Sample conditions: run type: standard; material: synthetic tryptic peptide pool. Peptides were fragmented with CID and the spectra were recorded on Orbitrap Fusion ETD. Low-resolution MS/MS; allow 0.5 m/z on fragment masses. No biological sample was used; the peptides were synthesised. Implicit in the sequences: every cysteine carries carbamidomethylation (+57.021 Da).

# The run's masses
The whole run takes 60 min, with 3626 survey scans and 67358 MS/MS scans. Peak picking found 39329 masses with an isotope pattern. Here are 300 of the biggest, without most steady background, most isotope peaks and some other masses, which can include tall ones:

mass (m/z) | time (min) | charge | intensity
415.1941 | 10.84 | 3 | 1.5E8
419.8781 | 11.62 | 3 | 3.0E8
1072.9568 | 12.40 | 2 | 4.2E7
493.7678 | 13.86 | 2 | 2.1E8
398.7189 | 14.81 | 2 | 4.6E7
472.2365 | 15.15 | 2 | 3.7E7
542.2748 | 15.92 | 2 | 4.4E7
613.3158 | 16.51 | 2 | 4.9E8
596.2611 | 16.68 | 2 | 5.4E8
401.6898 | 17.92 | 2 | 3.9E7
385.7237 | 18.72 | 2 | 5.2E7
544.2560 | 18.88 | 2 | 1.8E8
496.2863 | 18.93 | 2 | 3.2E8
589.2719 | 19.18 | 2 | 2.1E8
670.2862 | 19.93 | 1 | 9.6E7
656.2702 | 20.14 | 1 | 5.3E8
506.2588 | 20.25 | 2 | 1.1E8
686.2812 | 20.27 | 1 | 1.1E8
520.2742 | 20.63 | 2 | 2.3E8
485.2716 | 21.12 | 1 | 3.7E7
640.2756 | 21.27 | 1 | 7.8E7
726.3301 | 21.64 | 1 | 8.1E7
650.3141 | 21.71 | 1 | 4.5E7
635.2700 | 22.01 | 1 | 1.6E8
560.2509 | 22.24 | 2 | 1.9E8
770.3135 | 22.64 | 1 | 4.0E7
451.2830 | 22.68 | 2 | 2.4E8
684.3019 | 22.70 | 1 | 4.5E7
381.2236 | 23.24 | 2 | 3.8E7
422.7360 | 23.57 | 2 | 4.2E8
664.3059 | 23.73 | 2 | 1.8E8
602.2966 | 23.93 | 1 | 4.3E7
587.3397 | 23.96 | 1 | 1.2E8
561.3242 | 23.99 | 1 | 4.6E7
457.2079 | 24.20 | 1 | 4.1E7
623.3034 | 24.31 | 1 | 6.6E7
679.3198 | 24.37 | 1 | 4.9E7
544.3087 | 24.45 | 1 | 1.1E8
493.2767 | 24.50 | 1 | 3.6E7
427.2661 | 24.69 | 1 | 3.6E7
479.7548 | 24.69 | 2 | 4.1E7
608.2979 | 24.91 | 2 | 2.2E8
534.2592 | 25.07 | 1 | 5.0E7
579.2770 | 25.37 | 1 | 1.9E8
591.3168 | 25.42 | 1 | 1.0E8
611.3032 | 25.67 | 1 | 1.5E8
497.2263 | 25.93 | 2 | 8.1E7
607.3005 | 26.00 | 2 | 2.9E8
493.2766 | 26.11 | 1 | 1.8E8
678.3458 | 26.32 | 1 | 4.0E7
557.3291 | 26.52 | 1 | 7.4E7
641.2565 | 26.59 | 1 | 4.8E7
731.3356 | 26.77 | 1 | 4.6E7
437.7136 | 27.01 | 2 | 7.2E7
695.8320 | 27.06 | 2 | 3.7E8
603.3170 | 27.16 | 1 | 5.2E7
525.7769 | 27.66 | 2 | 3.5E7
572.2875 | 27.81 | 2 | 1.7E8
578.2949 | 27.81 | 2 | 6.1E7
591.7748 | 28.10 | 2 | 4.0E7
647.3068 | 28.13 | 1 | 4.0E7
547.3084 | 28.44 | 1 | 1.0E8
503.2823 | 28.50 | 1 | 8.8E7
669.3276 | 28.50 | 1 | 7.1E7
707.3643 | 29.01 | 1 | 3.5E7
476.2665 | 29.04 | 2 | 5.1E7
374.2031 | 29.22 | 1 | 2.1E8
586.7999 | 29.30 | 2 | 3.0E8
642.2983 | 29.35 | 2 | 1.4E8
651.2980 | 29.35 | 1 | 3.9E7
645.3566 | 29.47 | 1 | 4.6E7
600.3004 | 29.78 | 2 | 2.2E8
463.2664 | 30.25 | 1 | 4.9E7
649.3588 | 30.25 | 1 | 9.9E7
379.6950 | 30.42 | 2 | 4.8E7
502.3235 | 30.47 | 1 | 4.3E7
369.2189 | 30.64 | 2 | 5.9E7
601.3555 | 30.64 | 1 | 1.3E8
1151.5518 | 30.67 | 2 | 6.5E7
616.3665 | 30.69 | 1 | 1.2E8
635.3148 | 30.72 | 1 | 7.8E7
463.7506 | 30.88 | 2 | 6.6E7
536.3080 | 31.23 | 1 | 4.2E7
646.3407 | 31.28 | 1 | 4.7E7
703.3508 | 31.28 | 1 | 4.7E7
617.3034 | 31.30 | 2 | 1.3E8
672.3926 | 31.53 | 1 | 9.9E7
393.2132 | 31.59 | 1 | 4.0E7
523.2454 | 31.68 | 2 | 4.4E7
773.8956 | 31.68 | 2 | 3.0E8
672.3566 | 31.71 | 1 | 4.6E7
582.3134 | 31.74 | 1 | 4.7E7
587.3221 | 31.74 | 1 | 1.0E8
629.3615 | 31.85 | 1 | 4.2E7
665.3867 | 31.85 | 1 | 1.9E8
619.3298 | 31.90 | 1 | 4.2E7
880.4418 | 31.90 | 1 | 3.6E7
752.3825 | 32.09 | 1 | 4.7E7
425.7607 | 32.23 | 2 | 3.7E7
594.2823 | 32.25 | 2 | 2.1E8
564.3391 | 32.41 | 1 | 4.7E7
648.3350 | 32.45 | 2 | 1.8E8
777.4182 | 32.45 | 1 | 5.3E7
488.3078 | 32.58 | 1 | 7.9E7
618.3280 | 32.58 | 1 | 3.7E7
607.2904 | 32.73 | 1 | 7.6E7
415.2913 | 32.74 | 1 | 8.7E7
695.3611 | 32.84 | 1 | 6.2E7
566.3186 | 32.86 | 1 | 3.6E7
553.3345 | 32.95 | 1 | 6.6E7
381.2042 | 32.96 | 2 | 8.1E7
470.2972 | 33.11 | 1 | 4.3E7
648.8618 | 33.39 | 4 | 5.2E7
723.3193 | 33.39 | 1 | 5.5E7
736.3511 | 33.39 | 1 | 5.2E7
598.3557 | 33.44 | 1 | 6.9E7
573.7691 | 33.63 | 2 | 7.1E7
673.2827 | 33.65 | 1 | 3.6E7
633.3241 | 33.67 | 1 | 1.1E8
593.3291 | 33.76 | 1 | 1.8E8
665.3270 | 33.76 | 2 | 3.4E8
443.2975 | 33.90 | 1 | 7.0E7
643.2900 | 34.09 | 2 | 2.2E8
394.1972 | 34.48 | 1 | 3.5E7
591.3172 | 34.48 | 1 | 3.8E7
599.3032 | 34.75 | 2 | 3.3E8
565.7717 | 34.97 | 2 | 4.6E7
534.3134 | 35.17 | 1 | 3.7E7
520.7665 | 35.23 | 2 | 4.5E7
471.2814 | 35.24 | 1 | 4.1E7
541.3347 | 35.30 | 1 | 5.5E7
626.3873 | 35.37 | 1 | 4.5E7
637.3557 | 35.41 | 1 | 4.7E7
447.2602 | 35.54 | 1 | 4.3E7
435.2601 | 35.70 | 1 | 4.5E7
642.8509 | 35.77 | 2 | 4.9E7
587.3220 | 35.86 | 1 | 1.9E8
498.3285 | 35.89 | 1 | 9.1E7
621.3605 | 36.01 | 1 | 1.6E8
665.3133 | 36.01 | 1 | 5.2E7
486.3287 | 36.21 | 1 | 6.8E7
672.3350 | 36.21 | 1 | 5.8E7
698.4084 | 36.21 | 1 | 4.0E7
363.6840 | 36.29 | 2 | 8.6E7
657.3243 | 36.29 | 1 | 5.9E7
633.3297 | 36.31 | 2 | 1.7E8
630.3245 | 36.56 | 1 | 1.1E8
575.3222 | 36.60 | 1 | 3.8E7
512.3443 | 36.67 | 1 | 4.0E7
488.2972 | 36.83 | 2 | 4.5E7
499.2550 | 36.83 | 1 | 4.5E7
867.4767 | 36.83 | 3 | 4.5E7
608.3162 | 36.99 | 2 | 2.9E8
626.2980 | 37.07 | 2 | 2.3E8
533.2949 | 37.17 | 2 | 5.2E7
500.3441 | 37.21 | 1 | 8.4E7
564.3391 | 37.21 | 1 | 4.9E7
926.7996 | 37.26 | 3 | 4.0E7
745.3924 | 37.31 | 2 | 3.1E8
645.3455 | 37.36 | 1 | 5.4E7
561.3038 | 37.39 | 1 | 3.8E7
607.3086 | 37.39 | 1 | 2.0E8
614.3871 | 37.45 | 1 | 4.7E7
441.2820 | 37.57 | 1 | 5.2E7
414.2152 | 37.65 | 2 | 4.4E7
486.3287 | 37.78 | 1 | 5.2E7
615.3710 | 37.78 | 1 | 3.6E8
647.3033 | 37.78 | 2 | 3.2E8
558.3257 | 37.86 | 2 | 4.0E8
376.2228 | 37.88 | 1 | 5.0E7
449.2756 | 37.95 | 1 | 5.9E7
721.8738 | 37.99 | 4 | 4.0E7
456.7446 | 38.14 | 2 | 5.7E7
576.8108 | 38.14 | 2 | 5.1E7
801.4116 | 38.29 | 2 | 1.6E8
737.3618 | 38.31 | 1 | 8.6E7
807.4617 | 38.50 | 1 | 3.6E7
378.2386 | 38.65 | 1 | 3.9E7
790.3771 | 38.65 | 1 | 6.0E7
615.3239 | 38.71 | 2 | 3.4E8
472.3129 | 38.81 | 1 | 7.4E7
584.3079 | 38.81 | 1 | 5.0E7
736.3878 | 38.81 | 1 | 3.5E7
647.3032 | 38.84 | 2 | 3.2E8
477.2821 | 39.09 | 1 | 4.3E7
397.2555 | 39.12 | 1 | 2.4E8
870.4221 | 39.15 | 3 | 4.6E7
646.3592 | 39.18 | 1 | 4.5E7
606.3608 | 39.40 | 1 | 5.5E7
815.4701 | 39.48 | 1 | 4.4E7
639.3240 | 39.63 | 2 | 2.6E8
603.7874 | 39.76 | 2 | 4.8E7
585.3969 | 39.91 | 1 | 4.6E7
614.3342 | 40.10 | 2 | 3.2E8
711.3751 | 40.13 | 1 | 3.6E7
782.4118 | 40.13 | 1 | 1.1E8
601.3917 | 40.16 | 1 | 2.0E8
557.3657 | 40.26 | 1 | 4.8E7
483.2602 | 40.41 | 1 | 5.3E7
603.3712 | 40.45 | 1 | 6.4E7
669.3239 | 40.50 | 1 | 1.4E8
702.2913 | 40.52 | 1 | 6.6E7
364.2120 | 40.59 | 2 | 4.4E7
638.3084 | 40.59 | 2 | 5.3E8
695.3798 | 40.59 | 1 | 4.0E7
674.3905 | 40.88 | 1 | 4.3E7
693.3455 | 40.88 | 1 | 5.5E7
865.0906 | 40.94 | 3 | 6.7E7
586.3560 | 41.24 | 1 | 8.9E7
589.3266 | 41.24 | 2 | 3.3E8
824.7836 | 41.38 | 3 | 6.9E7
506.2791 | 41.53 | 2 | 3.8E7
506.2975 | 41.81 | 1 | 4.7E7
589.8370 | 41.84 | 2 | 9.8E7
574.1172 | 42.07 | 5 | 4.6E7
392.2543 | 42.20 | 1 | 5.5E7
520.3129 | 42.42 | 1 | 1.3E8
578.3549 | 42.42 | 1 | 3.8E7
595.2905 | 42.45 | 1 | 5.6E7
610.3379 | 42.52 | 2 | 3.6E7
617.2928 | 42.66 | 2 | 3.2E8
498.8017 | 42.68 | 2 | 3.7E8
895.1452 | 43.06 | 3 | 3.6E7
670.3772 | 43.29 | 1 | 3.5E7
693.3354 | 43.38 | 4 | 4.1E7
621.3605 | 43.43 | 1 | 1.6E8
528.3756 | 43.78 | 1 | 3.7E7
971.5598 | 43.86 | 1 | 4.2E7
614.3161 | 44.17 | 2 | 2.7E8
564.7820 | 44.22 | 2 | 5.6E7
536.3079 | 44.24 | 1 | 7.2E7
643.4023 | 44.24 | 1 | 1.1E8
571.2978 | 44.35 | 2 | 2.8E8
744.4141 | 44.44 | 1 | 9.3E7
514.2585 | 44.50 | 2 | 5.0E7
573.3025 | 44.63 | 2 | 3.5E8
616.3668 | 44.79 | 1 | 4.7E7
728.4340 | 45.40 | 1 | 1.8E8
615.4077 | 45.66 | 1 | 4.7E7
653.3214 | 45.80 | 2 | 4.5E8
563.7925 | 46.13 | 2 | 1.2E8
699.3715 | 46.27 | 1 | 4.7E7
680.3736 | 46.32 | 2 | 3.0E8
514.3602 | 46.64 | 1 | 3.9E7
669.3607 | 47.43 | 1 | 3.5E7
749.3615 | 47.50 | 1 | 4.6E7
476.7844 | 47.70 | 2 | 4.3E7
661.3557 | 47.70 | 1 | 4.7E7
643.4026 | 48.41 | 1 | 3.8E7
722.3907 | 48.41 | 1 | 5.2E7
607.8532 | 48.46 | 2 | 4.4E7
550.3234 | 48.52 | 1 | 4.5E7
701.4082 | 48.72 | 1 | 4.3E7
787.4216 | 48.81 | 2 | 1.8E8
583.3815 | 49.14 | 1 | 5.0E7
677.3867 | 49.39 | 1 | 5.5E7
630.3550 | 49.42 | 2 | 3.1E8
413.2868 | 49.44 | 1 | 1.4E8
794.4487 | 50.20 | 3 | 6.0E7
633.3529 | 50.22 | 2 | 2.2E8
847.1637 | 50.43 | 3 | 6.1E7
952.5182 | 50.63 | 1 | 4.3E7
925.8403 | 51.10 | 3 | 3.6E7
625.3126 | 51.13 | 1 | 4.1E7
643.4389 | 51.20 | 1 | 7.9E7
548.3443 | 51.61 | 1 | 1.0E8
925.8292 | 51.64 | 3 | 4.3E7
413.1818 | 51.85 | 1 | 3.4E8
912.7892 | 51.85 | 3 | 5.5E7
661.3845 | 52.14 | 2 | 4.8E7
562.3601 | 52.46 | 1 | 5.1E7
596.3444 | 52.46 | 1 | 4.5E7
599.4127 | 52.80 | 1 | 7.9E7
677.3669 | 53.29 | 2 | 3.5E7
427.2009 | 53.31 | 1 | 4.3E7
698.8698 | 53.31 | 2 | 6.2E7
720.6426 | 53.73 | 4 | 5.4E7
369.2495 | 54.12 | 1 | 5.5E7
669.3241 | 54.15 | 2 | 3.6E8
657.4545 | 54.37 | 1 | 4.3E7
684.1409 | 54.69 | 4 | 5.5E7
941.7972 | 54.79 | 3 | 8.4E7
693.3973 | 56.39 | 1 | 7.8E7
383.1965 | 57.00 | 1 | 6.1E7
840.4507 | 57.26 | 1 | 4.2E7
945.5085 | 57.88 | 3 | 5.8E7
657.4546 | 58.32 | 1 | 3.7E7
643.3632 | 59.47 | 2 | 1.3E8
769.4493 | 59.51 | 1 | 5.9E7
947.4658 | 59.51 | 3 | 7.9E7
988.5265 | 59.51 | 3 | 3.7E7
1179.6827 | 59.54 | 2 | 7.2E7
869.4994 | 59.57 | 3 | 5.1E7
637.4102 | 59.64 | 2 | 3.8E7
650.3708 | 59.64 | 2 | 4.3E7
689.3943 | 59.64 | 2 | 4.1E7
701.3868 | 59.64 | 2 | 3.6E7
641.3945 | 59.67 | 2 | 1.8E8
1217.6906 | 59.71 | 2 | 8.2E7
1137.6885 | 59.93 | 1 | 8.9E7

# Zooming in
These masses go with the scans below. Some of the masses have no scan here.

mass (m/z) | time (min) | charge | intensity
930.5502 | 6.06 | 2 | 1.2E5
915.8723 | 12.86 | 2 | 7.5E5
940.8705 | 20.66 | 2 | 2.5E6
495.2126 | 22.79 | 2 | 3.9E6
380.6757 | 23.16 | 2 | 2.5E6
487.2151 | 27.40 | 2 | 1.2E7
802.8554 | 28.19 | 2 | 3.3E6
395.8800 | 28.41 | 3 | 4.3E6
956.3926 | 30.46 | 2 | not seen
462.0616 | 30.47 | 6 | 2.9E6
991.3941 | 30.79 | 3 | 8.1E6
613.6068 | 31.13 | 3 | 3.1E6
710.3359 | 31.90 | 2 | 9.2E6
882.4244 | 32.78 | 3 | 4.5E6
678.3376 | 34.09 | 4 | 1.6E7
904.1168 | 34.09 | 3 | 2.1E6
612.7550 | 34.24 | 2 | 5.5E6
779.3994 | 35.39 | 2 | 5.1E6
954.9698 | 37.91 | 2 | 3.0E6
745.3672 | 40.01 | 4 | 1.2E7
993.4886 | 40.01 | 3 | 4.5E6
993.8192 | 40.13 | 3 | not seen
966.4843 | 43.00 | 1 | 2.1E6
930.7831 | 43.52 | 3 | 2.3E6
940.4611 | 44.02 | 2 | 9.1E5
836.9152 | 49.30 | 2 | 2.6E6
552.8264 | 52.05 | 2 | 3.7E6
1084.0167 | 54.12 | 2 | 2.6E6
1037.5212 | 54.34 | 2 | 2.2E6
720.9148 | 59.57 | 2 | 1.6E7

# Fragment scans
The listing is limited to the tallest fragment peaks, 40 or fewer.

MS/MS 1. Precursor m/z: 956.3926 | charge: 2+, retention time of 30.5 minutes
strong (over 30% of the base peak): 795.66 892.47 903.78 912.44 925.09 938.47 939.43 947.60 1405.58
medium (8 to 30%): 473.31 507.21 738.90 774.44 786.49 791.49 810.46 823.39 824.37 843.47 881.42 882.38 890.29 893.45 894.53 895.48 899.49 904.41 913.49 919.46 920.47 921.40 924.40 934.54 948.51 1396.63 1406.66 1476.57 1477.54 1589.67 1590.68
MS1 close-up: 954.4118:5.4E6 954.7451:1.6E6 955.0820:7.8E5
Candidates:
  HGYDVDSNQEM(ox)IALGCS (confidence 90%)
Fragment assignments: 947.60 (precursor-H2O(2+)) | 795.66 (b14(2+)) | 1405.58 (b12) | 903.78 (b16(2+)) | 738.90 (b13(2+)) | 1589.67 (b14) | 1590.68 (b14+i) | 1406.66 (b12+i) | 1476.57 (b13) | 473.31 (b4) | 1477.54 (b13+i) | 507.21 (y5) | 774.44 (b7)

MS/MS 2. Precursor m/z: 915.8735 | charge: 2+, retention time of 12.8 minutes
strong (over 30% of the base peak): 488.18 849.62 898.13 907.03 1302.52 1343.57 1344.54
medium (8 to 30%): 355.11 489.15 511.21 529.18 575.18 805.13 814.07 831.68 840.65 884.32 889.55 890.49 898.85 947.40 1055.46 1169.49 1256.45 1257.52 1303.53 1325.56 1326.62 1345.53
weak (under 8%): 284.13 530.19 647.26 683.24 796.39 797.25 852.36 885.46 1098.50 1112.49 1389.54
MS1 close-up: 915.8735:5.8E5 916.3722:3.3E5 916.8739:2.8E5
Candidates:
  QPESSPGGGSGGGGGSSPGEAD (confidence 99%)
Fragment assignments: 1343.57 (b17) | 488.18 (y5) | 1344.54 (b17+i) | 907.03 (precursor-H2O(2+)) | 1302.52 (y17) | 529.18 (b5) | 1303.53 (y17+i) | 1256.45 (b16) | 575.18 (y6) | 489.15 (y5+i) | 1257.52 (b16+i) | 884.32 (b10) | 1325.56 (b17-H2O) | 1169.49 (b15) | 947.40 (y12) | 1326.62 (b17-H2O+i) | 511.21 (b5-H2O) | 1055.46 (b13) | 355.11 (b3) | 1112.49 (b14) | 797.25 (b9) | 885.46 (b10+i) | 683.24 (b7) | 530.19 (b5+i) | 1389.54 (y18)

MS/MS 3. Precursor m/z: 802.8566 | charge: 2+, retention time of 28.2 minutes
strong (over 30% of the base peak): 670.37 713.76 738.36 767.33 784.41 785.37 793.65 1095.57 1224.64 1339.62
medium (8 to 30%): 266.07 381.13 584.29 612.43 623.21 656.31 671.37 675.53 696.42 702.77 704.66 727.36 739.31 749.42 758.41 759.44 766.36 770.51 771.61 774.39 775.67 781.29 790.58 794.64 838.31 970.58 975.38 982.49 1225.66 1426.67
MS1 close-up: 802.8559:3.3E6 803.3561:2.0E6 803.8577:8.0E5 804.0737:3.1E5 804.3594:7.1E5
Candidates:
  VGVCTLHGGTLEDSC (confidence 99%)
Fragment assignments: 793.65 (precursor-H2O(2+)) | 1224.64 (b12) | 670.37 (b13(2+)) | 1095.57 (b11) | 1339.62 (b13) | 713.76 (b14(2+)) | 767.33 (b7) | 1426.67 (b14) | 982.49 (b10) | 975.38 (y9) | 781.29 (y7) | 838.31 (y8) | 1225.66 (b12+i) | 675.53 (y12(2+)) | 266.07 (y2) | 381.13 (y3) | 612.43 (b6-H2O) | 749.42 (b7-H2O) | 623.21 (y5)

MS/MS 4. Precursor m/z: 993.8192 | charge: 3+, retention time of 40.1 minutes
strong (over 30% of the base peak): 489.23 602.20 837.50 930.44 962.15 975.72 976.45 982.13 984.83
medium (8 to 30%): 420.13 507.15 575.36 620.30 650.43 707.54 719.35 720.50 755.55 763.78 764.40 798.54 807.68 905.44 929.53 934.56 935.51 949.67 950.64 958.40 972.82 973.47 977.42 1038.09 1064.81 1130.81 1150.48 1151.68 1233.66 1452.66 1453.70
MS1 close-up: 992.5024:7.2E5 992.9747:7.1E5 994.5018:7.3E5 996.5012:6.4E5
Candidates:
  ERLDYVEEHQNLSTN(deam)SETLGIEVFR (confidence 35%)
  ERLDYVEEHQN(deam)LSTNSETLGIEVFR (confidence 20%)
  ERLDYVEEHQNLSTNSETLGIEVFR isolated at M+1 (confidence 10%)
  ERLDYVEEHQ(deam)NLSTNSETLGIEVFR (confidence 10%)
Fragment assignments for the first candidate: 905.44 (b7) | 720.50 (y6) | 1233.66 (y21(2+)) | 707.54 (b11(2+)) | 763.78 (b12(2+)) | 650.43 (b10(2+)) | 1453.70 (y13) | 934.56 (y8) | 1130.81 (b19(2+)) | 807.68 (b13(2+)) | 798.54 (b13-H2O(2+)) | 1038.09 (y18(2+)) | 973.47 (y17(2+))

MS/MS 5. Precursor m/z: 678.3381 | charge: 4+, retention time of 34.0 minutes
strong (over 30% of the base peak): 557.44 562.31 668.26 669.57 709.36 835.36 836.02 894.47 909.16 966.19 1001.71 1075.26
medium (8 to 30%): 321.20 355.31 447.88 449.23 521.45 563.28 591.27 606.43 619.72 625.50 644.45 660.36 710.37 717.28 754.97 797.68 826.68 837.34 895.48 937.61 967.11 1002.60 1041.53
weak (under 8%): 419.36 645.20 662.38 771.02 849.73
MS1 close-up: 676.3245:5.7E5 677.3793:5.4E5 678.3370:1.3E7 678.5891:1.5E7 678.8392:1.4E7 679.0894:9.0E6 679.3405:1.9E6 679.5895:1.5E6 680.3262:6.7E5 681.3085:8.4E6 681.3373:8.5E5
Candidates:
  LIIHTGEKPYNCNEFGGAFIQSSK (confidence 90%)
Fragment assignments: 1001.71 (b18(2+)) | 966.19 (b17(2+)) | 709.36 (y6) | 835.36 (b14(2+)) | 562.31 (y5) | 668.26 (b18(3+)) | 909.16 (b15(2+)) | 894.47 (y9) | 1075.26 (b19(2+)) | 557.44 (b14(3+)) | 754.97 (b20(3+)) | 644.45 (b17(3+)) | 937.61 (b16(2+)) | 449.23 (y4) | 717.28 (b19(3+)) | 826.68 (b22(3+) or b14-H2O(2+)) | 355.31 (y6(2+)) | 837.34 (y8) | 797.68 (b21(3+)) | 710.37 (y6+i) | 563.28 (y5+i) | 521.45 (y10(2+)) | 895.48 (y9+i) | 321.20 (y3) | 606.43 (b15(3+)) | 447.88 (y9(2+)) | 1041.53 (y10) | 419.36 (y8(2+))

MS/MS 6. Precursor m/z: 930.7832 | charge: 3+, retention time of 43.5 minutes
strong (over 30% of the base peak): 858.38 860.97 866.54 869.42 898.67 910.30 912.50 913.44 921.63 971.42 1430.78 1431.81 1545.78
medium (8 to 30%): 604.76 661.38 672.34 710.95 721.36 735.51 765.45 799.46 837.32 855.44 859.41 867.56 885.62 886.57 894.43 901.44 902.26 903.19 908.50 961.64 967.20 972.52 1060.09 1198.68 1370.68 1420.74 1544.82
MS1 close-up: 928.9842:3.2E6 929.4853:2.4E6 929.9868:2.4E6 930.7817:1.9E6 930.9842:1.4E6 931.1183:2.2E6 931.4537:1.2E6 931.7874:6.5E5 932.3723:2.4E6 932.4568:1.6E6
Candidates:
  CLAGHCGIPELIVN(deam)GQVIGENYGYR (confidence 75%)
  CLAGHCGIPELIVNGQ(deam)VIGENYGYR (confidence 15%)
The fragments leave the site open.
Fragment assignments for the first candidate: 910.30 (b17(2+)) | 858.38 (y7) | 971.42 (y8) | 869.42 (b8) | 860.97 (b16(2+)) | 967.20 (b18(2+)) | 1370.68 (y12) | 661.38 (b12(2+)) | 1198.68 (y10 or b22(2+)) | 735.51 (y13(2+)) | 961.64 (y17(2+)) | 710.95 (b13(2+)) | 1060.09 (b20(2+)) | 859.41 (y7+i) | 972.52 (y8+i) | 604.76 (b11(2+)) | 901.44 (b17-H2O(2+)) | 672.34 (y5) | 1420.74 (b13)

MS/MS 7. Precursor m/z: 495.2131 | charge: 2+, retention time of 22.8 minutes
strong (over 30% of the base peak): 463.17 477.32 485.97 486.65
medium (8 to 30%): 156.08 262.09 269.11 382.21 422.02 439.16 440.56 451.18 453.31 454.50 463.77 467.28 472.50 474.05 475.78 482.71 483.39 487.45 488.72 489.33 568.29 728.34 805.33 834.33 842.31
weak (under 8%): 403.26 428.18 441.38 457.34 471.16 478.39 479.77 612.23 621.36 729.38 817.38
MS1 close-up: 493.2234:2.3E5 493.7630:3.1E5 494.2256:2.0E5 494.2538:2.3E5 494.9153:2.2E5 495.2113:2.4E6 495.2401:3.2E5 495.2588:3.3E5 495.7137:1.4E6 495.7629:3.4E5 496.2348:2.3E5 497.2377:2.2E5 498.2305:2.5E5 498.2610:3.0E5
Candidates:
  M(ox)NCDALLH (confidence 99%)
Fragment assignments: 485.97 (precursor-H2O(2+)) | 728.34 (y6) | 568.29 (y5) | 382.21 (y3) | 453.31 (y4) | 422.02 (b3) | 269.11 (y2) | 156.08 (y1) | 842.31 (y7) | 834.33 (b7) | 262.09 (b2) | 817.38 (b7-NH3) | 729.38 (y6+i)

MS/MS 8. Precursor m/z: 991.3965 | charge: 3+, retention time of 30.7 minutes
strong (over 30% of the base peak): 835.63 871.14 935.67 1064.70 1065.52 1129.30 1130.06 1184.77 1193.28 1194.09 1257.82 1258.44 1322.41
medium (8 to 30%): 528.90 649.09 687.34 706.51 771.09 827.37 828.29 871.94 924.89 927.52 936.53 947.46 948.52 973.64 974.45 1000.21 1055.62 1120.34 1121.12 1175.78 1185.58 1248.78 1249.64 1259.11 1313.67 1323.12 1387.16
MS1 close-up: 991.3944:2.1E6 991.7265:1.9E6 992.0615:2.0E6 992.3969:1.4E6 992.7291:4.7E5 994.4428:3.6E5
Candidates:
  EAEEEQEEEEAEEDLQCAHPCDAPK (confidence 99%)
Fragment assignments: 1129.30 (y19(2+)) | 1064.70 (y18(2+)) | 1193.28 (y20(2+)) | 1257.82 (y21(2+)) | 871.14 (y15(2+)) | 935.67 (y16(2+)) | 1322.41 (y22(2+)) | 835.63 (y14(2+)) | 771.09 (y13(2+)) | 827.37 (b7-H2O) | 1055.62 (y9 or y18-H2O(2+)) | 948.52 (y24(3+)) | 974.45 (b8) | 687.34 (y6) | 924.89 (y23(3+)) | 706.51 (y12(2+)) | 828.29 (b7-H2O+i) | 1000.21 (y17(2+)) | 649.09 (y11(2+))

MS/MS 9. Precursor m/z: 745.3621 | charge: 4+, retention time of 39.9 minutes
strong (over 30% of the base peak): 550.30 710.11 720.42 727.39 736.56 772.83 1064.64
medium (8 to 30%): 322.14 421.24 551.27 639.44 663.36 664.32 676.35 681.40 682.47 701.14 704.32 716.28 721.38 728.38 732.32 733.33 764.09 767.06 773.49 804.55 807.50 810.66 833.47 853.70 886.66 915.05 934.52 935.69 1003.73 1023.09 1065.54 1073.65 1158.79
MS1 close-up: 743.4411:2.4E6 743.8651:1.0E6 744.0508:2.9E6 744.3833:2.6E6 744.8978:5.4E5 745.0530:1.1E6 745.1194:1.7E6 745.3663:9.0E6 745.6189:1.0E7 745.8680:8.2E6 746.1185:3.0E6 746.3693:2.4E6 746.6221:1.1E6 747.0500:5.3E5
Candidates:
  ERLDYVEEHQNLSTNSETLGIEVFR (confidence 90%)
Fragment assignments: 720.42 (y6) | 1064.64 (b18-H2O(2+)) | 550.30 (y4) | 772.83 (b20(3+)) | 1158.79 (b20(2+)) | 716.28 (b18(3+)) | 721.38 (y6+i) | 853.70 (b22(3+)) | 886.66 (b23(3+)) | 1073.65 (b18(2+)) | 663.36 (y5) | 810.66 (b21(3+)) | 915.05 (b15(2+)) | 764.09 (b12(2+)) | 1023.09 (b17(2+)) | 935.69 (b24(3+)) | 934.52 (y8) | 421.24 (y3) | 322.14 (y2) | 664.32 (y5+i) | 807.50 (b13(2+)) | 639.44 (b16(3+)) | 833.47 (y7) | 551.27 (y4+i)

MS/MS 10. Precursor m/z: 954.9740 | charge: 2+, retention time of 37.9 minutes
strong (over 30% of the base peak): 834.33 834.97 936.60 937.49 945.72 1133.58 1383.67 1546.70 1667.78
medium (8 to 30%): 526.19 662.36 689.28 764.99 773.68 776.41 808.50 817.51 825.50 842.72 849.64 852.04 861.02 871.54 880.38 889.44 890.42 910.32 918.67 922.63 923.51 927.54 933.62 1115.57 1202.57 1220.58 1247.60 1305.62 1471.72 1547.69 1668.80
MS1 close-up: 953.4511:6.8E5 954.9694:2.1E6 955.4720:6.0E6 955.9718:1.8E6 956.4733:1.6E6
Candidates:
  LQPVHSPSSSLSYYSSGL (confidence 99%)
Fragment assignments: 834.33 (y16(2+)) | 1383.67 (b13) | 1667.78 (y16) | 945.72 (precursor-H2O(2+)) | 1546.70 (b14) | 1133.58 (b11) | 889.44 (y8) | 1220.58 (b12) | 861.02 (b16(2+)) | 526.19 (y5) | 776.41 (y7) | 825.50 (y16-H2O(2+)) | 1115.57 (b11-H2O) | 817.51 (b15(2+)) | 1247.60 (y12) | 689.28 (y6) | 662.36 (b6) | 1668.80 (y16+i) | 1202.57 (b12-H2O) | 1471.72 (y14) | 1547.69 (b14+i)

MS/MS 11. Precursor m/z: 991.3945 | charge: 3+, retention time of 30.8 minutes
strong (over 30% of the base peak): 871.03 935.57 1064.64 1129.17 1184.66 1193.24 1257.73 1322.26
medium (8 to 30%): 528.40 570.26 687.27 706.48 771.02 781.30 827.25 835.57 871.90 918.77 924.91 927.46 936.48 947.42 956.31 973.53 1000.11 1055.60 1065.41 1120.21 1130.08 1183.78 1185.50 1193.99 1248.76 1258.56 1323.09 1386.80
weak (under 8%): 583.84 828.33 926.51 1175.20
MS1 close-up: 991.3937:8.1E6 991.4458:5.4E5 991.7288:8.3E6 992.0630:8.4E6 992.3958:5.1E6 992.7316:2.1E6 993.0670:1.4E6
The same precursor as scan 8 and at about the same time. Recurring here: that scan's y16(2+), y17(2+), y18(2+), y19(2+), y20(2+), y21(2+), y22(2+) and y23(3+).
Candidates:
  EAEEEQEEEEAEEDLQCAHPCDAPK (confidence 99%)
Fragment assignments: 1129.17 (y19(2+)) | 1064.64 (y18(2+)) | 1193.24 (y20(2+)) | 1257.73 (y21(2+)) | 871.03 (y15(2+)) | 935.57 (y16(2+)) | 1322.26 (y22(2+)) | 835.57 (y14(2+)) | 827.25 (b7-H2O) | 771.02 (y13(2+)) | 687.27 (y6) | 1055.60 (y9 or y18-H2O(2+)) | 1386.80 (y23(2+)) | 706.48 (y12(2+)) | 1000.11 (y17(2+)) | 570.26 (b5-H2O) | 924.91 (y23(3+)) | 528.40 (y9(2+)) | 781.30 (b13(2+)) | 956.31 (b8-H2O) | 926.51 (y16-H2O(2+))

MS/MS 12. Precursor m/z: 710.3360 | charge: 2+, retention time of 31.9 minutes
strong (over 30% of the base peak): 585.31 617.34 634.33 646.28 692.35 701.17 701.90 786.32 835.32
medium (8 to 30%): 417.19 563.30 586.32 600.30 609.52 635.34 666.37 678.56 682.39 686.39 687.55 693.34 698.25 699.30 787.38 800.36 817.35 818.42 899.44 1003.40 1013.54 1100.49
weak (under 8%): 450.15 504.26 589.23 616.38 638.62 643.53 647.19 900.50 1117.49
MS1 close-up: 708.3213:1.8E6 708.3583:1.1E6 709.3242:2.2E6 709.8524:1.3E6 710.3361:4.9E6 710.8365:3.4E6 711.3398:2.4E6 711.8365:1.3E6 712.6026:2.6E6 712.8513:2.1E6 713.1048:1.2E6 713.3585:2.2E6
Candidates:
  GYVSNISNPANFH (confidence 99%)
Fragment assignments: 786.32 (y7) | 585.31 (y5) | 701.17 (precursor-H2O(2+)) | 634.33 (b6) | 835.32 (b8) | 699.30 (y6) | 1100.49 (y10) | 818.42 (b8-NH3) | 899.44 (y8) | 600.30 (y11(2+)) | 817.35 (b8-H2O) | 635.34 (b6+i) | 787.38 (y7+i) | 1003.40 (b10) | 586.32 (y5+i) | 417.19 (y3) | 1013.54 (y9) | 1117.49 (b11) | 616.38 (b6-H2O) | 504.26 (b5-NH3) | 450.15 (y8(2+)) | 900.50 (y8+i)

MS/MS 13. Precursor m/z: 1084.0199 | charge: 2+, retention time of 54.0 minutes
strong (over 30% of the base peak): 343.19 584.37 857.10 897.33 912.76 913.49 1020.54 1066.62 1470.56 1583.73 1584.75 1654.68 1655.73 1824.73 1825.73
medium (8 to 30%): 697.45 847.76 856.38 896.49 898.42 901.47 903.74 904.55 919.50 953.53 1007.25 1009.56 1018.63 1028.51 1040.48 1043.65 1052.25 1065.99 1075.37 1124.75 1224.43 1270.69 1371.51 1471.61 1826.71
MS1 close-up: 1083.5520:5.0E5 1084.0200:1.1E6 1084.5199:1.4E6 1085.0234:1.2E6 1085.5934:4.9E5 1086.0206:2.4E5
Candidates:
  SPDGNHSSDPTEFVLAGLPNL (confidence 99%)
Fragment assignments: 1825.73 (b18+i) | 1824.73 (b18) | 1583.73 (b15) | 343.19 (y3) | 1654.68 (b16) | 1584.75 (b15+i) | 1655.73 (b16+i) | 584.37 (y6) | 1470.56 (b14) | 897.33 (b9) | 1471.61 (b14+i) | 1018.63 (b20(2+)) | 1009.56 (b20-H2O(2+)) | 1270.69 (y12) | 1040.48 (y20(2+)) | 856.38 (b17(2+)) | 898.42 (b9+i) | 1224.43 (b12) | 1371.51 (b13) | 697.45 (y7)

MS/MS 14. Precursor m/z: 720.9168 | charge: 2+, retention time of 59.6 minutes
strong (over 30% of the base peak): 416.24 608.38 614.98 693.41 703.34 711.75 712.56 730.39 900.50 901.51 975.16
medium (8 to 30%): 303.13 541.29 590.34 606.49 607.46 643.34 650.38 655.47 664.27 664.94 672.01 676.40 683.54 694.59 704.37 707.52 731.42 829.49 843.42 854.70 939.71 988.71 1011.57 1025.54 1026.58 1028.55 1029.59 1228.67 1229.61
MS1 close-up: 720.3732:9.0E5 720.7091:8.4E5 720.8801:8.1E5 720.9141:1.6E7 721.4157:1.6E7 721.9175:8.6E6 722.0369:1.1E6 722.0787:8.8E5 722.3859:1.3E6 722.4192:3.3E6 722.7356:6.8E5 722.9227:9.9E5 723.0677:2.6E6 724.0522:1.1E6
Candidates:
  VLSLQGLSNILFH (confidence 99%)
Fragment assignments: 900.50 (y8) | 711.75 (precursor-H2O(2+)) | 901.51 (y8+i) | 693.41 (b7-H2O) | 614.98 (y11(2+)) | 730.39 (y6) | 416.24 (y3) | 1028.55 (y9) | 541.29 (b5) | 1025.54 (b10) | 643.34 (y5) | 731.42 (y6+i) | 303.13 (y2) | 1011.57 (y9-NH3) | 1029.59 (y9+i) | 1228.67 (y11) | 694.59 (b7-H2O+i) | 843.42 (y7) | 1026.58 (b10+i)

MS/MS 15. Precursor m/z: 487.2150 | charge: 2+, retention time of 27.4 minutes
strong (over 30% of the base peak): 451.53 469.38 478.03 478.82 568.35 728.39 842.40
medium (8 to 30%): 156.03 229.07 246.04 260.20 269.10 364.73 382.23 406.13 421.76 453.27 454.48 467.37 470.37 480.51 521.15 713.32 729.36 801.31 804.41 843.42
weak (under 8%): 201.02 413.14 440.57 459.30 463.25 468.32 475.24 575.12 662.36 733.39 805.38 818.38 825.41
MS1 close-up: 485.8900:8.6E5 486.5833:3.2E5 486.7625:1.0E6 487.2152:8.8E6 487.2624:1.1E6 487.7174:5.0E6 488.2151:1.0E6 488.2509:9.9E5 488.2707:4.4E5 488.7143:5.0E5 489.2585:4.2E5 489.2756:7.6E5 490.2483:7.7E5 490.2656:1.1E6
Against scan 7, this peptide measures about 16.00 Da lighter. Recurring here: that scan's y1, y2, y3, y4, y5, y6 and y7. Moved by the same mass: that scan's b2 to 246.04, b3 to 406.13, b7 to 818.38.
Candidates:
  MNCDALLH (confidence 99%)
Fragment assignments: 728.39 (y6) | 478.03 (precursor-H2O(2+)) | 842.40 (y7) | 568.35 (y5) | 246.04 (b2) | 421.76 (y7(2+)) | 729.36 (y6+i) | 453.27 (y4) | 382.23 (y3) | 406.13 (b3) | 364.73 (y6(2+)) | 229.07 (b2-NH3) | 156.03 (y1) | 269.10 (y2) | 843.42 (y7+i) | 801.31 (b7-NH3) | 521.15 (b4) | 825.41 (y7-NH3) | 575.12 (b5-NH3) | 818.38 (b7)

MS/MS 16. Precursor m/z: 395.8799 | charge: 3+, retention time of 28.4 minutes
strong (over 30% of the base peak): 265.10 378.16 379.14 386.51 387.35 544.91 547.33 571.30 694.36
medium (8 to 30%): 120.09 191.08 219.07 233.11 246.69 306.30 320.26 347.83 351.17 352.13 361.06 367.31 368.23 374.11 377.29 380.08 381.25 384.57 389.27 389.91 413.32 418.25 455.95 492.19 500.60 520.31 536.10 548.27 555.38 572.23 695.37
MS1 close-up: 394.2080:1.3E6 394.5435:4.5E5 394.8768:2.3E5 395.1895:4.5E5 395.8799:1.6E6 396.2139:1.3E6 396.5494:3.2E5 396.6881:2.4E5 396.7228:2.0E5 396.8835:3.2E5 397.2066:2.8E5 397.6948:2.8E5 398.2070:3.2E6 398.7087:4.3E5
Candidates:
  PGSHIFEGITK (confidence 99%)
Fragment assignments: 379.14 (b4) | 544.91 (y10(2+)) | 694.36 (y6) | 547.33 (y5) | 389.91 (precursor-H2O(3+)) | 351.17 (a4) | 492.19 (b5) | 418.25 (y4) | 384.57 (b7(2+)) | 695.37 (y6+i) | 320.26 (b6(2+)) | 380.08 (b4+i) | 120.09 (immonium F) | 246.69 (b5(2+)) | 548.27 (y5+i) | 413.32 (b8(2+)) | 347.83 (y6(2+)) | 520.31 (b10(2+))

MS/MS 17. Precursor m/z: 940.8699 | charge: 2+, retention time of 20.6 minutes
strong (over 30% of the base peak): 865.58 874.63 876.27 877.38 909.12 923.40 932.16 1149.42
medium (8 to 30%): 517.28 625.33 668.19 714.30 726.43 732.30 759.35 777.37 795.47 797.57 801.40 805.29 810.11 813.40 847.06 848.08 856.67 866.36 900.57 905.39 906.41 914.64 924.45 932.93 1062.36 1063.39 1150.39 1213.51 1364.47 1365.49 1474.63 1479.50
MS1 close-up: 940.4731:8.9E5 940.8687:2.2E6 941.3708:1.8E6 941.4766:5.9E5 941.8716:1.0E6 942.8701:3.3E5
Candidates:
  TSVNDSQSWAHNM(ox)GSED (confidence 99%)
Fragment assignments: 874.63 (b16(2+)) | 932.16 (precursor-H2O(2+)) | 1149.42 (y10) | 876.27 (y8) | 805.29 (y7) | 1150.39 (y10+i) | 847.06 (y15(2+)) | 1062.36 (y9) | 1364.47 (y12) | 1365.49 (y12+i) | 797.57 (y14(2+)) | 1063.39 (y9+i) | 714.30 (b7-H2O) | 517.28 (b5) | 732.30 (b7) | 1213.51 (b11) | 1474.63 (b13) | 668.19 (y6) | 1479.50 (y13)

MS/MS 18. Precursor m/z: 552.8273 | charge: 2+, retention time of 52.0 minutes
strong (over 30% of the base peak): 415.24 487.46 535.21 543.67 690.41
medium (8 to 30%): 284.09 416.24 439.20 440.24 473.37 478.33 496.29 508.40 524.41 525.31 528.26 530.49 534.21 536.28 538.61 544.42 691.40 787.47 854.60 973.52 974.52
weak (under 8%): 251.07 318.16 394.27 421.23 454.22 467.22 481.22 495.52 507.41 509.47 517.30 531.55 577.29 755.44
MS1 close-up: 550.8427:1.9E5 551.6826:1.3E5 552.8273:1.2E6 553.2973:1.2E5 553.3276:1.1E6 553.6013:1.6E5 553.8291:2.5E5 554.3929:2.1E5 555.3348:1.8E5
Candidates:
  YSVKVLPWL (confidence 99%)
Fragment assignments: 690.41 (b6) | 415.24 (y3) | 487.46 (b8(2+)) | 543.67 (precursor-H2O(2+)) | 973.52 (b8) | 691.40 (b6+i) | 478.33 (b4) | 787.47 (b7) | 416.24 (y3+i) | 528.26 (y4) | 854.60 (y7) | 974.52 (b8+i) | 577.29 (b5) | 755.44 (y6) | 251.07 (b2) | 394.27 (b7(2+)) | 318.16 (y2)

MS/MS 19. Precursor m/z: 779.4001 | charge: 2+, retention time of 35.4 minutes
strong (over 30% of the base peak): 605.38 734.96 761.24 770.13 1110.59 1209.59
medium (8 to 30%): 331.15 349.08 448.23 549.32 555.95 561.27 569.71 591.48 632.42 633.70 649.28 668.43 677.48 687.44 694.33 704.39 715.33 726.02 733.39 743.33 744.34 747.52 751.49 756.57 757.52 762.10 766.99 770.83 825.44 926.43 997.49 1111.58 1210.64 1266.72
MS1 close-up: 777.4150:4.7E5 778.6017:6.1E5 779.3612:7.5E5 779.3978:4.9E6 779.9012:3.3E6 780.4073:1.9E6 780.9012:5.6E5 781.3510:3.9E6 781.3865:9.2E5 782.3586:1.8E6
Candidates:
  APLHSVGYTALVGSDA (confidence 99%)
Fragment assignments: 1209.59 (b12) | 734.96 (b15(2+) or y15-H2O(2+)) | 1110.59 (b11) | 770.13 (precursor-H2O(2+)) | 605.38 (b6) | 715.33 (y8-H2O) | 1210.64 (b12+i) | 448.23 (y5) | 997.49 (b10) | 825.44 (b8) | 555.95 (b11(2+)) | 561.27 (y6) | 733.39 (y8) | 349.08 (y4) | 1111.58 (b11+i) | 926.43 (b9) | 331.15 (y4-H2O) | 632.42 (y7) | 677.48 (b14(2+)) | 1266.72 (b13)

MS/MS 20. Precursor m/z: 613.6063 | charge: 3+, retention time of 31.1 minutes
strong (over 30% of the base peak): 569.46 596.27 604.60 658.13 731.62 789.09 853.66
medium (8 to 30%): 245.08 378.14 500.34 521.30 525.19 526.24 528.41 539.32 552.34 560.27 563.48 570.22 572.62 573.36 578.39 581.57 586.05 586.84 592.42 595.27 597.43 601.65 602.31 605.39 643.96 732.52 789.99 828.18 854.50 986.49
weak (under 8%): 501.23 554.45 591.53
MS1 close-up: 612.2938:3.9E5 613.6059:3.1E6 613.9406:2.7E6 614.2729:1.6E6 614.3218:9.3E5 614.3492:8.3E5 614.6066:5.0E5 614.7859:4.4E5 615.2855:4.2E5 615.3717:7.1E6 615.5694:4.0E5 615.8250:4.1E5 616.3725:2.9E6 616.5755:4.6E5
Candidates:
  GHMLYLTGDRGIM(ox)DED (confidence 90%)
Fragment assignments: 731.62 (b13(2+)) | 853.66 (b15(2+)) | 658.13 (b12(2+)) | 569.46 (b15(3+)) | 789.09 (b14(2+)) | 601.65 (b11(2+)) | 525.19 (y4) | 602.31 (b5) | 245.08 (y2-H2O) | 592.42 (b11-H2O(2+)) | 378.14 (y3) | 526.24 (y4+i)

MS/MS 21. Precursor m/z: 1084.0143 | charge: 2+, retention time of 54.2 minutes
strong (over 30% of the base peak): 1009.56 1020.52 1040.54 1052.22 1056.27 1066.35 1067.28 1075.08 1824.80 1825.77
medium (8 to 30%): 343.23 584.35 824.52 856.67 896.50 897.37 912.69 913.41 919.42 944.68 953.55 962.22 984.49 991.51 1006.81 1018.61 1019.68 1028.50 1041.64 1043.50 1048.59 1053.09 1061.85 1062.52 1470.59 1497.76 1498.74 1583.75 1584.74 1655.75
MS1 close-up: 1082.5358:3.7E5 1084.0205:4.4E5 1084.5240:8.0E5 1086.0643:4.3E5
The same precursor as scan 13 and at about the same time. Shared peaks include scan 13's b14, b15, b17(2+), b18, b20(2+), y3, y6 and y20(2+).
Candidates:
  SPDGNHSSDPTEFVLAGLPNL (confidence 90%)
Fragment assignments: 1824.80 (b18) | 1075.08 (precursor-H2O(2+)) | 1825.77 (b18+i) | 1040.54 (y20(2+)) | 1470.59 (b14) | 584.35 (y6) | 1018.61 (b20(2+)) | 856.67 (b17(2+)) | 1583.75 (b15) | 343.23 (y3) | 1584.74 (b15+i)

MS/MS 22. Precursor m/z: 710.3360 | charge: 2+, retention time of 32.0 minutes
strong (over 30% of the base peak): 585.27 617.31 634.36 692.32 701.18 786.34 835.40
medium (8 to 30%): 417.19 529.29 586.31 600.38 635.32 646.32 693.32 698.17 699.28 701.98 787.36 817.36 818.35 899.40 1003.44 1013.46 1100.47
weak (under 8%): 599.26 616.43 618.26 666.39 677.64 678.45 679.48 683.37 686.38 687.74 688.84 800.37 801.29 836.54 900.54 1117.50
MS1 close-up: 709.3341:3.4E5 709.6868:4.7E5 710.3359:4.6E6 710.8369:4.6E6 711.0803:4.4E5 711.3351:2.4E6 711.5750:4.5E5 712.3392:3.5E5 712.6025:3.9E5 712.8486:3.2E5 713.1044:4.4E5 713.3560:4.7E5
Same precursor as scan 12 and at about the same time. Shared peaks include that scan's y3, y5, y6, y7, y8, y9, y10 and y11(2+).
Candidates:
  GYVSNISNPANFH (confidence 99%)
Fragment assignments: 786.34 (y7) | 585.27 (y5) | 701.18 (precursor-H2O(2+)) | 617.31 (b6-NH3) | 634.36 (b6) | 835.40 (b8) | 1100.47 (y10) | 699.28 (y6) | 899.40 (y8) | 818.35 (b8-NH3) | 600.38 (y11(2+)) | 817.36 (b8-H2O) | 1003.44 (b10) | 1013.46 (y9) | 787.36 (y7+i) | 417.19 (y3) | 586.31 (y5+i) | 635.32 (b6+i) | 616.43 (b6-H2O) | 1117.50 (b11) | 900.54 (y8+i) | 836.54 (b8+i) | 618.26 (b6-NH3+i)

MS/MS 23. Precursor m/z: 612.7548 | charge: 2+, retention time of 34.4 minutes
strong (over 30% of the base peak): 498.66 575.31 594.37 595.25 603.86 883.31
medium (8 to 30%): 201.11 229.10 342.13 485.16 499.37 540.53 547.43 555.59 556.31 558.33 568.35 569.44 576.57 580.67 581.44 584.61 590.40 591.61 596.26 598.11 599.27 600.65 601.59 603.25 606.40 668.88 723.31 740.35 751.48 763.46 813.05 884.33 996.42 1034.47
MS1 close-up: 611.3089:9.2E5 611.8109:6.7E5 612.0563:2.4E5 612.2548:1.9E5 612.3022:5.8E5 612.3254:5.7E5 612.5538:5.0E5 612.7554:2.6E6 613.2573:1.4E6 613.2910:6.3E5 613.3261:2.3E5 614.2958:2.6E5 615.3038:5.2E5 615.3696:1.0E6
Candidates:
  DLICTHFM(ox)DG (confidence 99%)
Fragment assignments: 603.86 (precursor-H2O(2+)) | 883.31 (y7) | 498.66 (y8(2+)) | 575.31 (b9(2+) or a5) | 996.42 (y8) | 603.25 (b5) | 1034.47 (b8) | 229.10 (b2) | 201.11 (a2) | 723.31 (y6) | 740.35 (b6) | 342.13 (b3) | 485.16 (y4) | 884.33 (y7+i)

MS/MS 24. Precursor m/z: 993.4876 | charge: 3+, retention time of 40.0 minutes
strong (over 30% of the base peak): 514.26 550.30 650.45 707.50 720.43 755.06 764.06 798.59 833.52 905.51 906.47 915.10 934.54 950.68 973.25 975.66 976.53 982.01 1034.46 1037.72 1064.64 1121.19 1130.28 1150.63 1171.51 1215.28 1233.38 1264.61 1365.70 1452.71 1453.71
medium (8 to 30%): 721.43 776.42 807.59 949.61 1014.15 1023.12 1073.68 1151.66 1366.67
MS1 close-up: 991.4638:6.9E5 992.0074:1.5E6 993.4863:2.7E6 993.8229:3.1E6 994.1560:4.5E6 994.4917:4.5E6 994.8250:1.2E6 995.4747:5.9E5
The same neutral mass as scan 9, in a different charge state and at about the same time. The peaks in common include scan 9's b13(2+), b15(2+), b17(2+), b18(2+), y4, y6, y7 and y8.
Candidates:
  ERLDYVEEHQNLSTNSETLGIEVFR (confidence 98%)
Fragment assignments: 720.43 (y6) | 764.06 (b12(2+)) | 707.50 (b11(2+)) | 1452.71 (y13) | 905.51 (b7) | 934.54 (y8) | 1034.46 (b8) | 950.68 (y24(3+)) | 1453.71 (y13+i) | 1233.38 (y21(2+)) | 1130.28 (b19(2+)) | 1150.63 (y10) | 650.45 (b10(2+)) | 1365.70 (y12) | 915.10 (b15(2+)) | 1215.28 (b21(2+)) | 973.25 (y17(2+)) | 1171.51 (b9) | 1264.61 (y11) | 550.30 (y4) | 906.47 (b7+i) | 514.26 (b4) | 833.52 (y7) | 1037.72 (y18(2+)) | 949.61 (b16-H2O(2+)) | 807.59 (b13(2+)) | 1366.67 (y12+i) | 721.43 (y6+i) | 1023.12 (b17(2+)) | 776.42 (b6) | 1073.68 (b18(2+)) | 1014.15 (b17-H2O(2+))

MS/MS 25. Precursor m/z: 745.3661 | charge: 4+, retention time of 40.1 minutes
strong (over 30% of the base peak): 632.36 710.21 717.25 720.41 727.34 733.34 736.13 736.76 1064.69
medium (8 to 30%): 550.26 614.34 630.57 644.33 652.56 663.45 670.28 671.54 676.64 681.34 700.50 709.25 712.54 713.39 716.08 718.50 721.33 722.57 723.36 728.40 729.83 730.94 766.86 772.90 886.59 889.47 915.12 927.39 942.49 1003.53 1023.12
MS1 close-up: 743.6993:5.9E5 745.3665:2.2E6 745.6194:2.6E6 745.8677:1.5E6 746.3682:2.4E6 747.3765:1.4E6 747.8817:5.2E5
Same neutral mass as scan 24, at another charge and at about the same time. Shared peaks include scan 24's b15(2+), b17(2+), y4 and y6.
Candidates:
  ERLDYVEEHQNLSTNSETLGIEVFR (confidence 90%)
Fragment assignments: 727.34 (y13(2+)) | 720.41 (y6) | 1064.69 (b18-H2O(2+)) | 550.26 (y4) | 721.33 (y6+i) | 915.12 (b15(2+)) | 663.45 (y5) | 1023.12 (b17(2+))

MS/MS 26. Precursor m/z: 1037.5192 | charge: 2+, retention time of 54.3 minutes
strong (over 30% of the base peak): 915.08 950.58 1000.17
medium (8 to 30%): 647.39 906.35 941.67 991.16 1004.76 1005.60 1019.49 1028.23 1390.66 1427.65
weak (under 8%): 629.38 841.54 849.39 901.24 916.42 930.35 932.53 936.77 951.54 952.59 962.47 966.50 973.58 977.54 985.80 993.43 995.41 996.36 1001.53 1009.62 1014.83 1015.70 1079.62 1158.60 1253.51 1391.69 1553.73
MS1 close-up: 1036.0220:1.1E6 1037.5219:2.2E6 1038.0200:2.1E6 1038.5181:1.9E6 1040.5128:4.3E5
Candidates:
  VGLYTISM(ox)NPANIYQFAVG (confidence 60%)
Fragment assignments: 1390.66 (b13) | 1028.23 (precursor-H2O(2+)) | 1427.65 (y13) | 647.39 (b6) | 995.41 (b9) | 1079.62 (y10) | 1553.73 (b14) | 1391.69 (b13+i) | 629.38 (b6-H2O) | 977.54 (b9-H2O) | 996.36 (b9+i)

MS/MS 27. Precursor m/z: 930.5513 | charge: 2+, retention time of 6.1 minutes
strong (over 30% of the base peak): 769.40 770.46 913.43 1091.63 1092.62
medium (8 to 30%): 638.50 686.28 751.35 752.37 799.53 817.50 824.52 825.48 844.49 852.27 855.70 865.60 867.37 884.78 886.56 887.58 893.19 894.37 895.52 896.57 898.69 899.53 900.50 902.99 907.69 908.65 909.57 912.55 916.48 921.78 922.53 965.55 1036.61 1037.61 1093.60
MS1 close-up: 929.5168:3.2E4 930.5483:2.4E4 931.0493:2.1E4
Candidates:
  EGLLATAIPVAPLQLPLSG (confidence 60%)
Fragment assignments: 1091.63 (y11) | 1092.62 (y11+i) | 769.40 (b8) | 770.46 (b8+i) | 751.35 (b8-H2O) | 921.78 (precursor-H2O(2+)) | 895.52 (y9) | 824.52 (y8) | 752.37 (b8-H2O+i) | 825.48 (y8+i) | 896.57 (y9+i) | 965.55 (b10) | 1036.61 (b11)

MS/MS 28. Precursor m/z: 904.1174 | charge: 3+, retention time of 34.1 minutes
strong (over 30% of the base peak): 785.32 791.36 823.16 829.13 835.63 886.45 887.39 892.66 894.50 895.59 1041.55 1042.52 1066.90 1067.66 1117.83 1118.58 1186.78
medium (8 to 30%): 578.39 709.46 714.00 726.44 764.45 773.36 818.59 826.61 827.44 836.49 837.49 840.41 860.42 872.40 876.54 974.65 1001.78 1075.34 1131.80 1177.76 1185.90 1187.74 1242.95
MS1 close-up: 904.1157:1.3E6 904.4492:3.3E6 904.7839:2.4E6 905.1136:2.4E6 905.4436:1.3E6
Same neutral mass as scan 5, at another charge and at about the same time. Recurring here: that scan's b14(2+), b18(2+), b19(2+), y6, y8, y9 and y10.
Candidates:
  LIIHTGEKPYNCNEFGGAFIQSSK (confidence 99%)
Fragment assignments: 1117.83 (y20(2+)) | 1041.55 (y10) | 791.36 (y21(3+)) | 894.50 (y9) | 892.66 (b8) | 835.63 (b14(2+)) | 829.13 (y22(3+)) | 1042.52 (y10+i) | 1066.90 (y19(2+)) | 1075.34 (b19(2+)) | 837.49 (y8) | 826.61 (b14-H2O(2+) or b22(3+)) | 1242.95 (y22(2+)) | 714.00 (b12(2+) or y13-H2O(2+)) | 709.46 (y6) | 764.45 (b7) | 1131.80 (b20(2+)) | 1185.90 (y21(2+)) | 876.54 (y9-H2O) | 1001.78 (b18(2+)) | 578.39 (b5)

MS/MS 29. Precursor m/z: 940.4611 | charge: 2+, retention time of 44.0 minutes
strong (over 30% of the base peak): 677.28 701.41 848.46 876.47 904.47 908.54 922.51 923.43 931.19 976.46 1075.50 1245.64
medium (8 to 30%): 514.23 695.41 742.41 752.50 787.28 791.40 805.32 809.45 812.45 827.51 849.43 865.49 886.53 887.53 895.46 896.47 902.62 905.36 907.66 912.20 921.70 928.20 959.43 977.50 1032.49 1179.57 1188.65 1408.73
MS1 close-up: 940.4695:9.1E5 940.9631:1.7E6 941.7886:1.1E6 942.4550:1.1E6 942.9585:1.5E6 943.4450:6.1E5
Candidates:
  PDSATYGLVQFGLGDSPR (confidence 90%)
Fragment assignments: 976.46 (y9) | 931.19 (precursor-H2O(2+)) | 1075.50 (y10) | 1245.64 (y12) | 848.46 (y8) | 904.47 (b9) | 701.41 (y7) | 514.23 (y5-NH3) | 787.28 (b8-H2O) | 1408.73 (y13) | 1179.57 (b11) | 886.53 (b9-H2O) | 959.43 (y9-NH3) | 849.43 (y8+i) | 805.32 (b8) | 977.50 (y9+i) | 791.40 (y15(2+)) | 1188.65 (y11) | 1032.49 (b10)

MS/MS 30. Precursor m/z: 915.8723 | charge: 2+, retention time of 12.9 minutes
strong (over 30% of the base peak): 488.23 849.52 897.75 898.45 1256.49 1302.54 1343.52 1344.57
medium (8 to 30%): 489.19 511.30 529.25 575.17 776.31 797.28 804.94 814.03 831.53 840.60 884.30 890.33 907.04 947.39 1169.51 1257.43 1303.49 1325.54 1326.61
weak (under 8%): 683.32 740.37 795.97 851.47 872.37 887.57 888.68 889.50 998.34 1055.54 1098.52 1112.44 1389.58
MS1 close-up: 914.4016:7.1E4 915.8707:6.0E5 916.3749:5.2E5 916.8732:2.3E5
The same precursor as scan 2 and at about the same time. Shared peaks include scan 2's b15, b16, b17, y5, y6, y12, y17 and y18.
Candidates:
  QPESSPGGGSGGGGGSSPGEAD (confidence 99%)
Fragment assignments: 1343.52 (b17) | 488.23 (y5) | 1302.54 (y17) | 1344.57 (b17+i) | 1256.49 (b16) | 575.17 (y6) | 529.25 (b5) | 907.04 (precursor-H2O(2+)) | 1325.54 (b17-H2O) | 1169.51 (b15) | 947.39 (y12) | 884.30 (b10) | 1303.49 (y17+i) | 1326.61 (b17-H2O+i) | 1257.43 (b16+i) | 489.19 (y5+i) | 776.31 (y9) | 511.30 (b5-H2O) | 890.33 (y11) | 797.28 (b9) | 1055.54 (b13) | 740.37 (b8) | 1112.44 (b14) | 872.37 (y11-H2O) | 1389.58 (y18) | 998.34 (b12) | 683.32 (b7)

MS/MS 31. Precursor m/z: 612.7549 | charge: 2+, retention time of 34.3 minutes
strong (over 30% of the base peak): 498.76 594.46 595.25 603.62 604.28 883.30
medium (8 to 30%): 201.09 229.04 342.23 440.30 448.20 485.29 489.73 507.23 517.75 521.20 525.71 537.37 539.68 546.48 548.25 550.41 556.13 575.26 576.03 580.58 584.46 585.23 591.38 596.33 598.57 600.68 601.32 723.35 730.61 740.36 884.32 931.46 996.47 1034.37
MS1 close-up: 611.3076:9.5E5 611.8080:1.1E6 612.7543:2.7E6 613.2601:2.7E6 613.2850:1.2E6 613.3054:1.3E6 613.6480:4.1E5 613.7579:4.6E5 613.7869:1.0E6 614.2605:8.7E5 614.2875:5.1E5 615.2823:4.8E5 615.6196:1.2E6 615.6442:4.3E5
Same precursor as scan 23 and at about the same time. Recurring here: that scan's b3, b6, b8, y4, y6, y7, y8 and y8(2+).
Candidates:
  DLICTHFM(ox)DG (confidence 99%)
Fragment assignments: 603.62 (precursor-H2O(2+)) | 883.30 (y7) | 498.76 (y8(2+)) | 1034.37 (b8) | 575.26 (b9(2+) or a5) | 996.47 (y8) | 723.35 (y6) | 740.36 (b6) | 485.29 (y4) | 229.04 (b2) | 201.09 (a2) | 342.23 (b3) | 884.32 (y7+i)

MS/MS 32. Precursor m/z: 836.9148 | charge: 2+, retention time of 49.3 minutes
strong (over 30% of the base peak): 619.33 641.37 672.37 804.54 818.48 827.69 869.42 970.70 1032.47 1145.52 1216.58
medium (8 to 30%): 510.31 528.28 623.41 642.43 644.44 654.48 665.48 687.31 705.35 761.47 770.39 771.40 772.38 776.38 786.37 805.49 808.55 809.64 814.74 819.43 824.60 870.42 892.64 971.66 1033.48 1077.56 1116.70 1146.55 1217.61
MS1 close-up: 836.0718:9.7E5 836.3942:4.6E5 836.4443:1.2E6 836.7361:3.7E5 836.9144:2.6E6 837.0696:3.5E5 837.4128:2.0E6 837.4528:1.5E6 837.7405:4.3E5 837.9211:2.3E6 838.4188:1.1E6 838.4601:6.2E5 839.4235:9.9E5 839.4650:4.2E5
Candidates:
  DDIIALYPQLM(ox)HLD (confidence 99%)
Fragment assignments: 869.42 (y7) | 804.54 (b7) | 1032.47 (y8) | 827.69 (precursor-H2O(2+)) | 641.37 (b6) | 1216.58 (y10) | 1145.52 (y9) | 870.42 (y7+i) | 1033.48 (y8+i) | 528.28 (b5) | 805.49 (b7+i) | 644.44 (y5) | 786.37 (b7-H2O) | 1217.61 (y10+i) | 770.39 (b13(2+) or y13-H2O(2+)) | 1146.55 (y9+i) | 623.41 (b6-H2O) | 642.43 (b6+i) | 772.38 (y6) | 776.38 (a7) | 510.31 (b5-H2O) | 665.48 (y11(2+))

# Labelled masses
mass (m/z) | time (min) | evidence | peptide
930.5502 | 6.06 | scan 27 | EGLLATAIPVAPLQLPLSG (uncertain)
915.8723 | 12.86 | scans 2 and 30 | QPESSPGGGSGGGGGSSPGEAD
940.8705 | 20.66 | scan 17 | TSVNDSQSWAHNM(ox)GSED
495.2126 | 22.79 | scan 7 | M(ox)NCDALLH
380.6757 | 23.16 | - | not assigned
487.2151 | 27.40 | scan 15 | MNCDALLH
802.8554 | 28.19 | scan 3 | VGVCTLHGGTLEDSC
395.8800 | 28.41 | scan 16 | PGSHIFEGITK
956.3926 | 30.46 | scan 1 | HGYDVDSNQEM(ox)IALGCS
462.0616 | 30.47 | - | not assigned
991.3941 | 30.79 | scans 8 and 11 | EAEEEQEEEEAEEDLQCAHPCDAPK
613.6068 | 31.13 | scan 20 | GHMLYLTGDRGIM(ox)DED
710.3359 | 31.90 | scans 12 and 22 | GYVSNISNPANFH
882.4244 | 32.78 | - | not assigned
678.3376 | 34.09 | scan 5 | LIIHTGEKPYNCNEFGGAFIQSSK
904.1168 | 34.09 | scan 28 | LIIHTGEKPYNCNEFGGAFIQSSK
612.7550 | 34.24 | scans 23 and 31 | DLICTHFM(ox)DG
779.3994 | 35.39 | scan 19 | APLHSVGYTALVGSDA
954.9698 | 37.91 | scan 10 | LQPVHSPSSSLSYYSSGL
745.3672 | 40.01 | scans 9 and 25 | ERLDYVEEHQNLSTNSETLGIEVFR
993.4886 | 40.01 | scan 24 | ERLDYVEEHQNLSTNSETLGIEVFR
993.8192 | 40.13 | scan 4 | ERLDYVEEHQNLSTN(deam)SETLGIEVFR (only a guess)
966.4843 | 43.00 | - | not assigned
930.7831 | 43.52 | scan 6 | CLAGHCGIPELIVN(deam)GQVIGENYGYR (site uncertain)
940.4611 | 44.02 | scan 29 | PDSATYGLVQFGLGDSPR
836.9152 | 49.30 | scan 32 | DDIIALYPQLM(ox)HLD
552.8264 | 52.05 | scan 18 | YSVKVLPWL
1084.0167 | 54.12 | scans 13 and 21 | SPDGNHSSDPTEFVLAGLPNL
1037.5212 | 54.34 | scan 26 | VGLYTISM(ox)NPANIYQFAVG (uncertain)
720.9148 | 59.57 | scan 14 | VLSLQGLSNILFH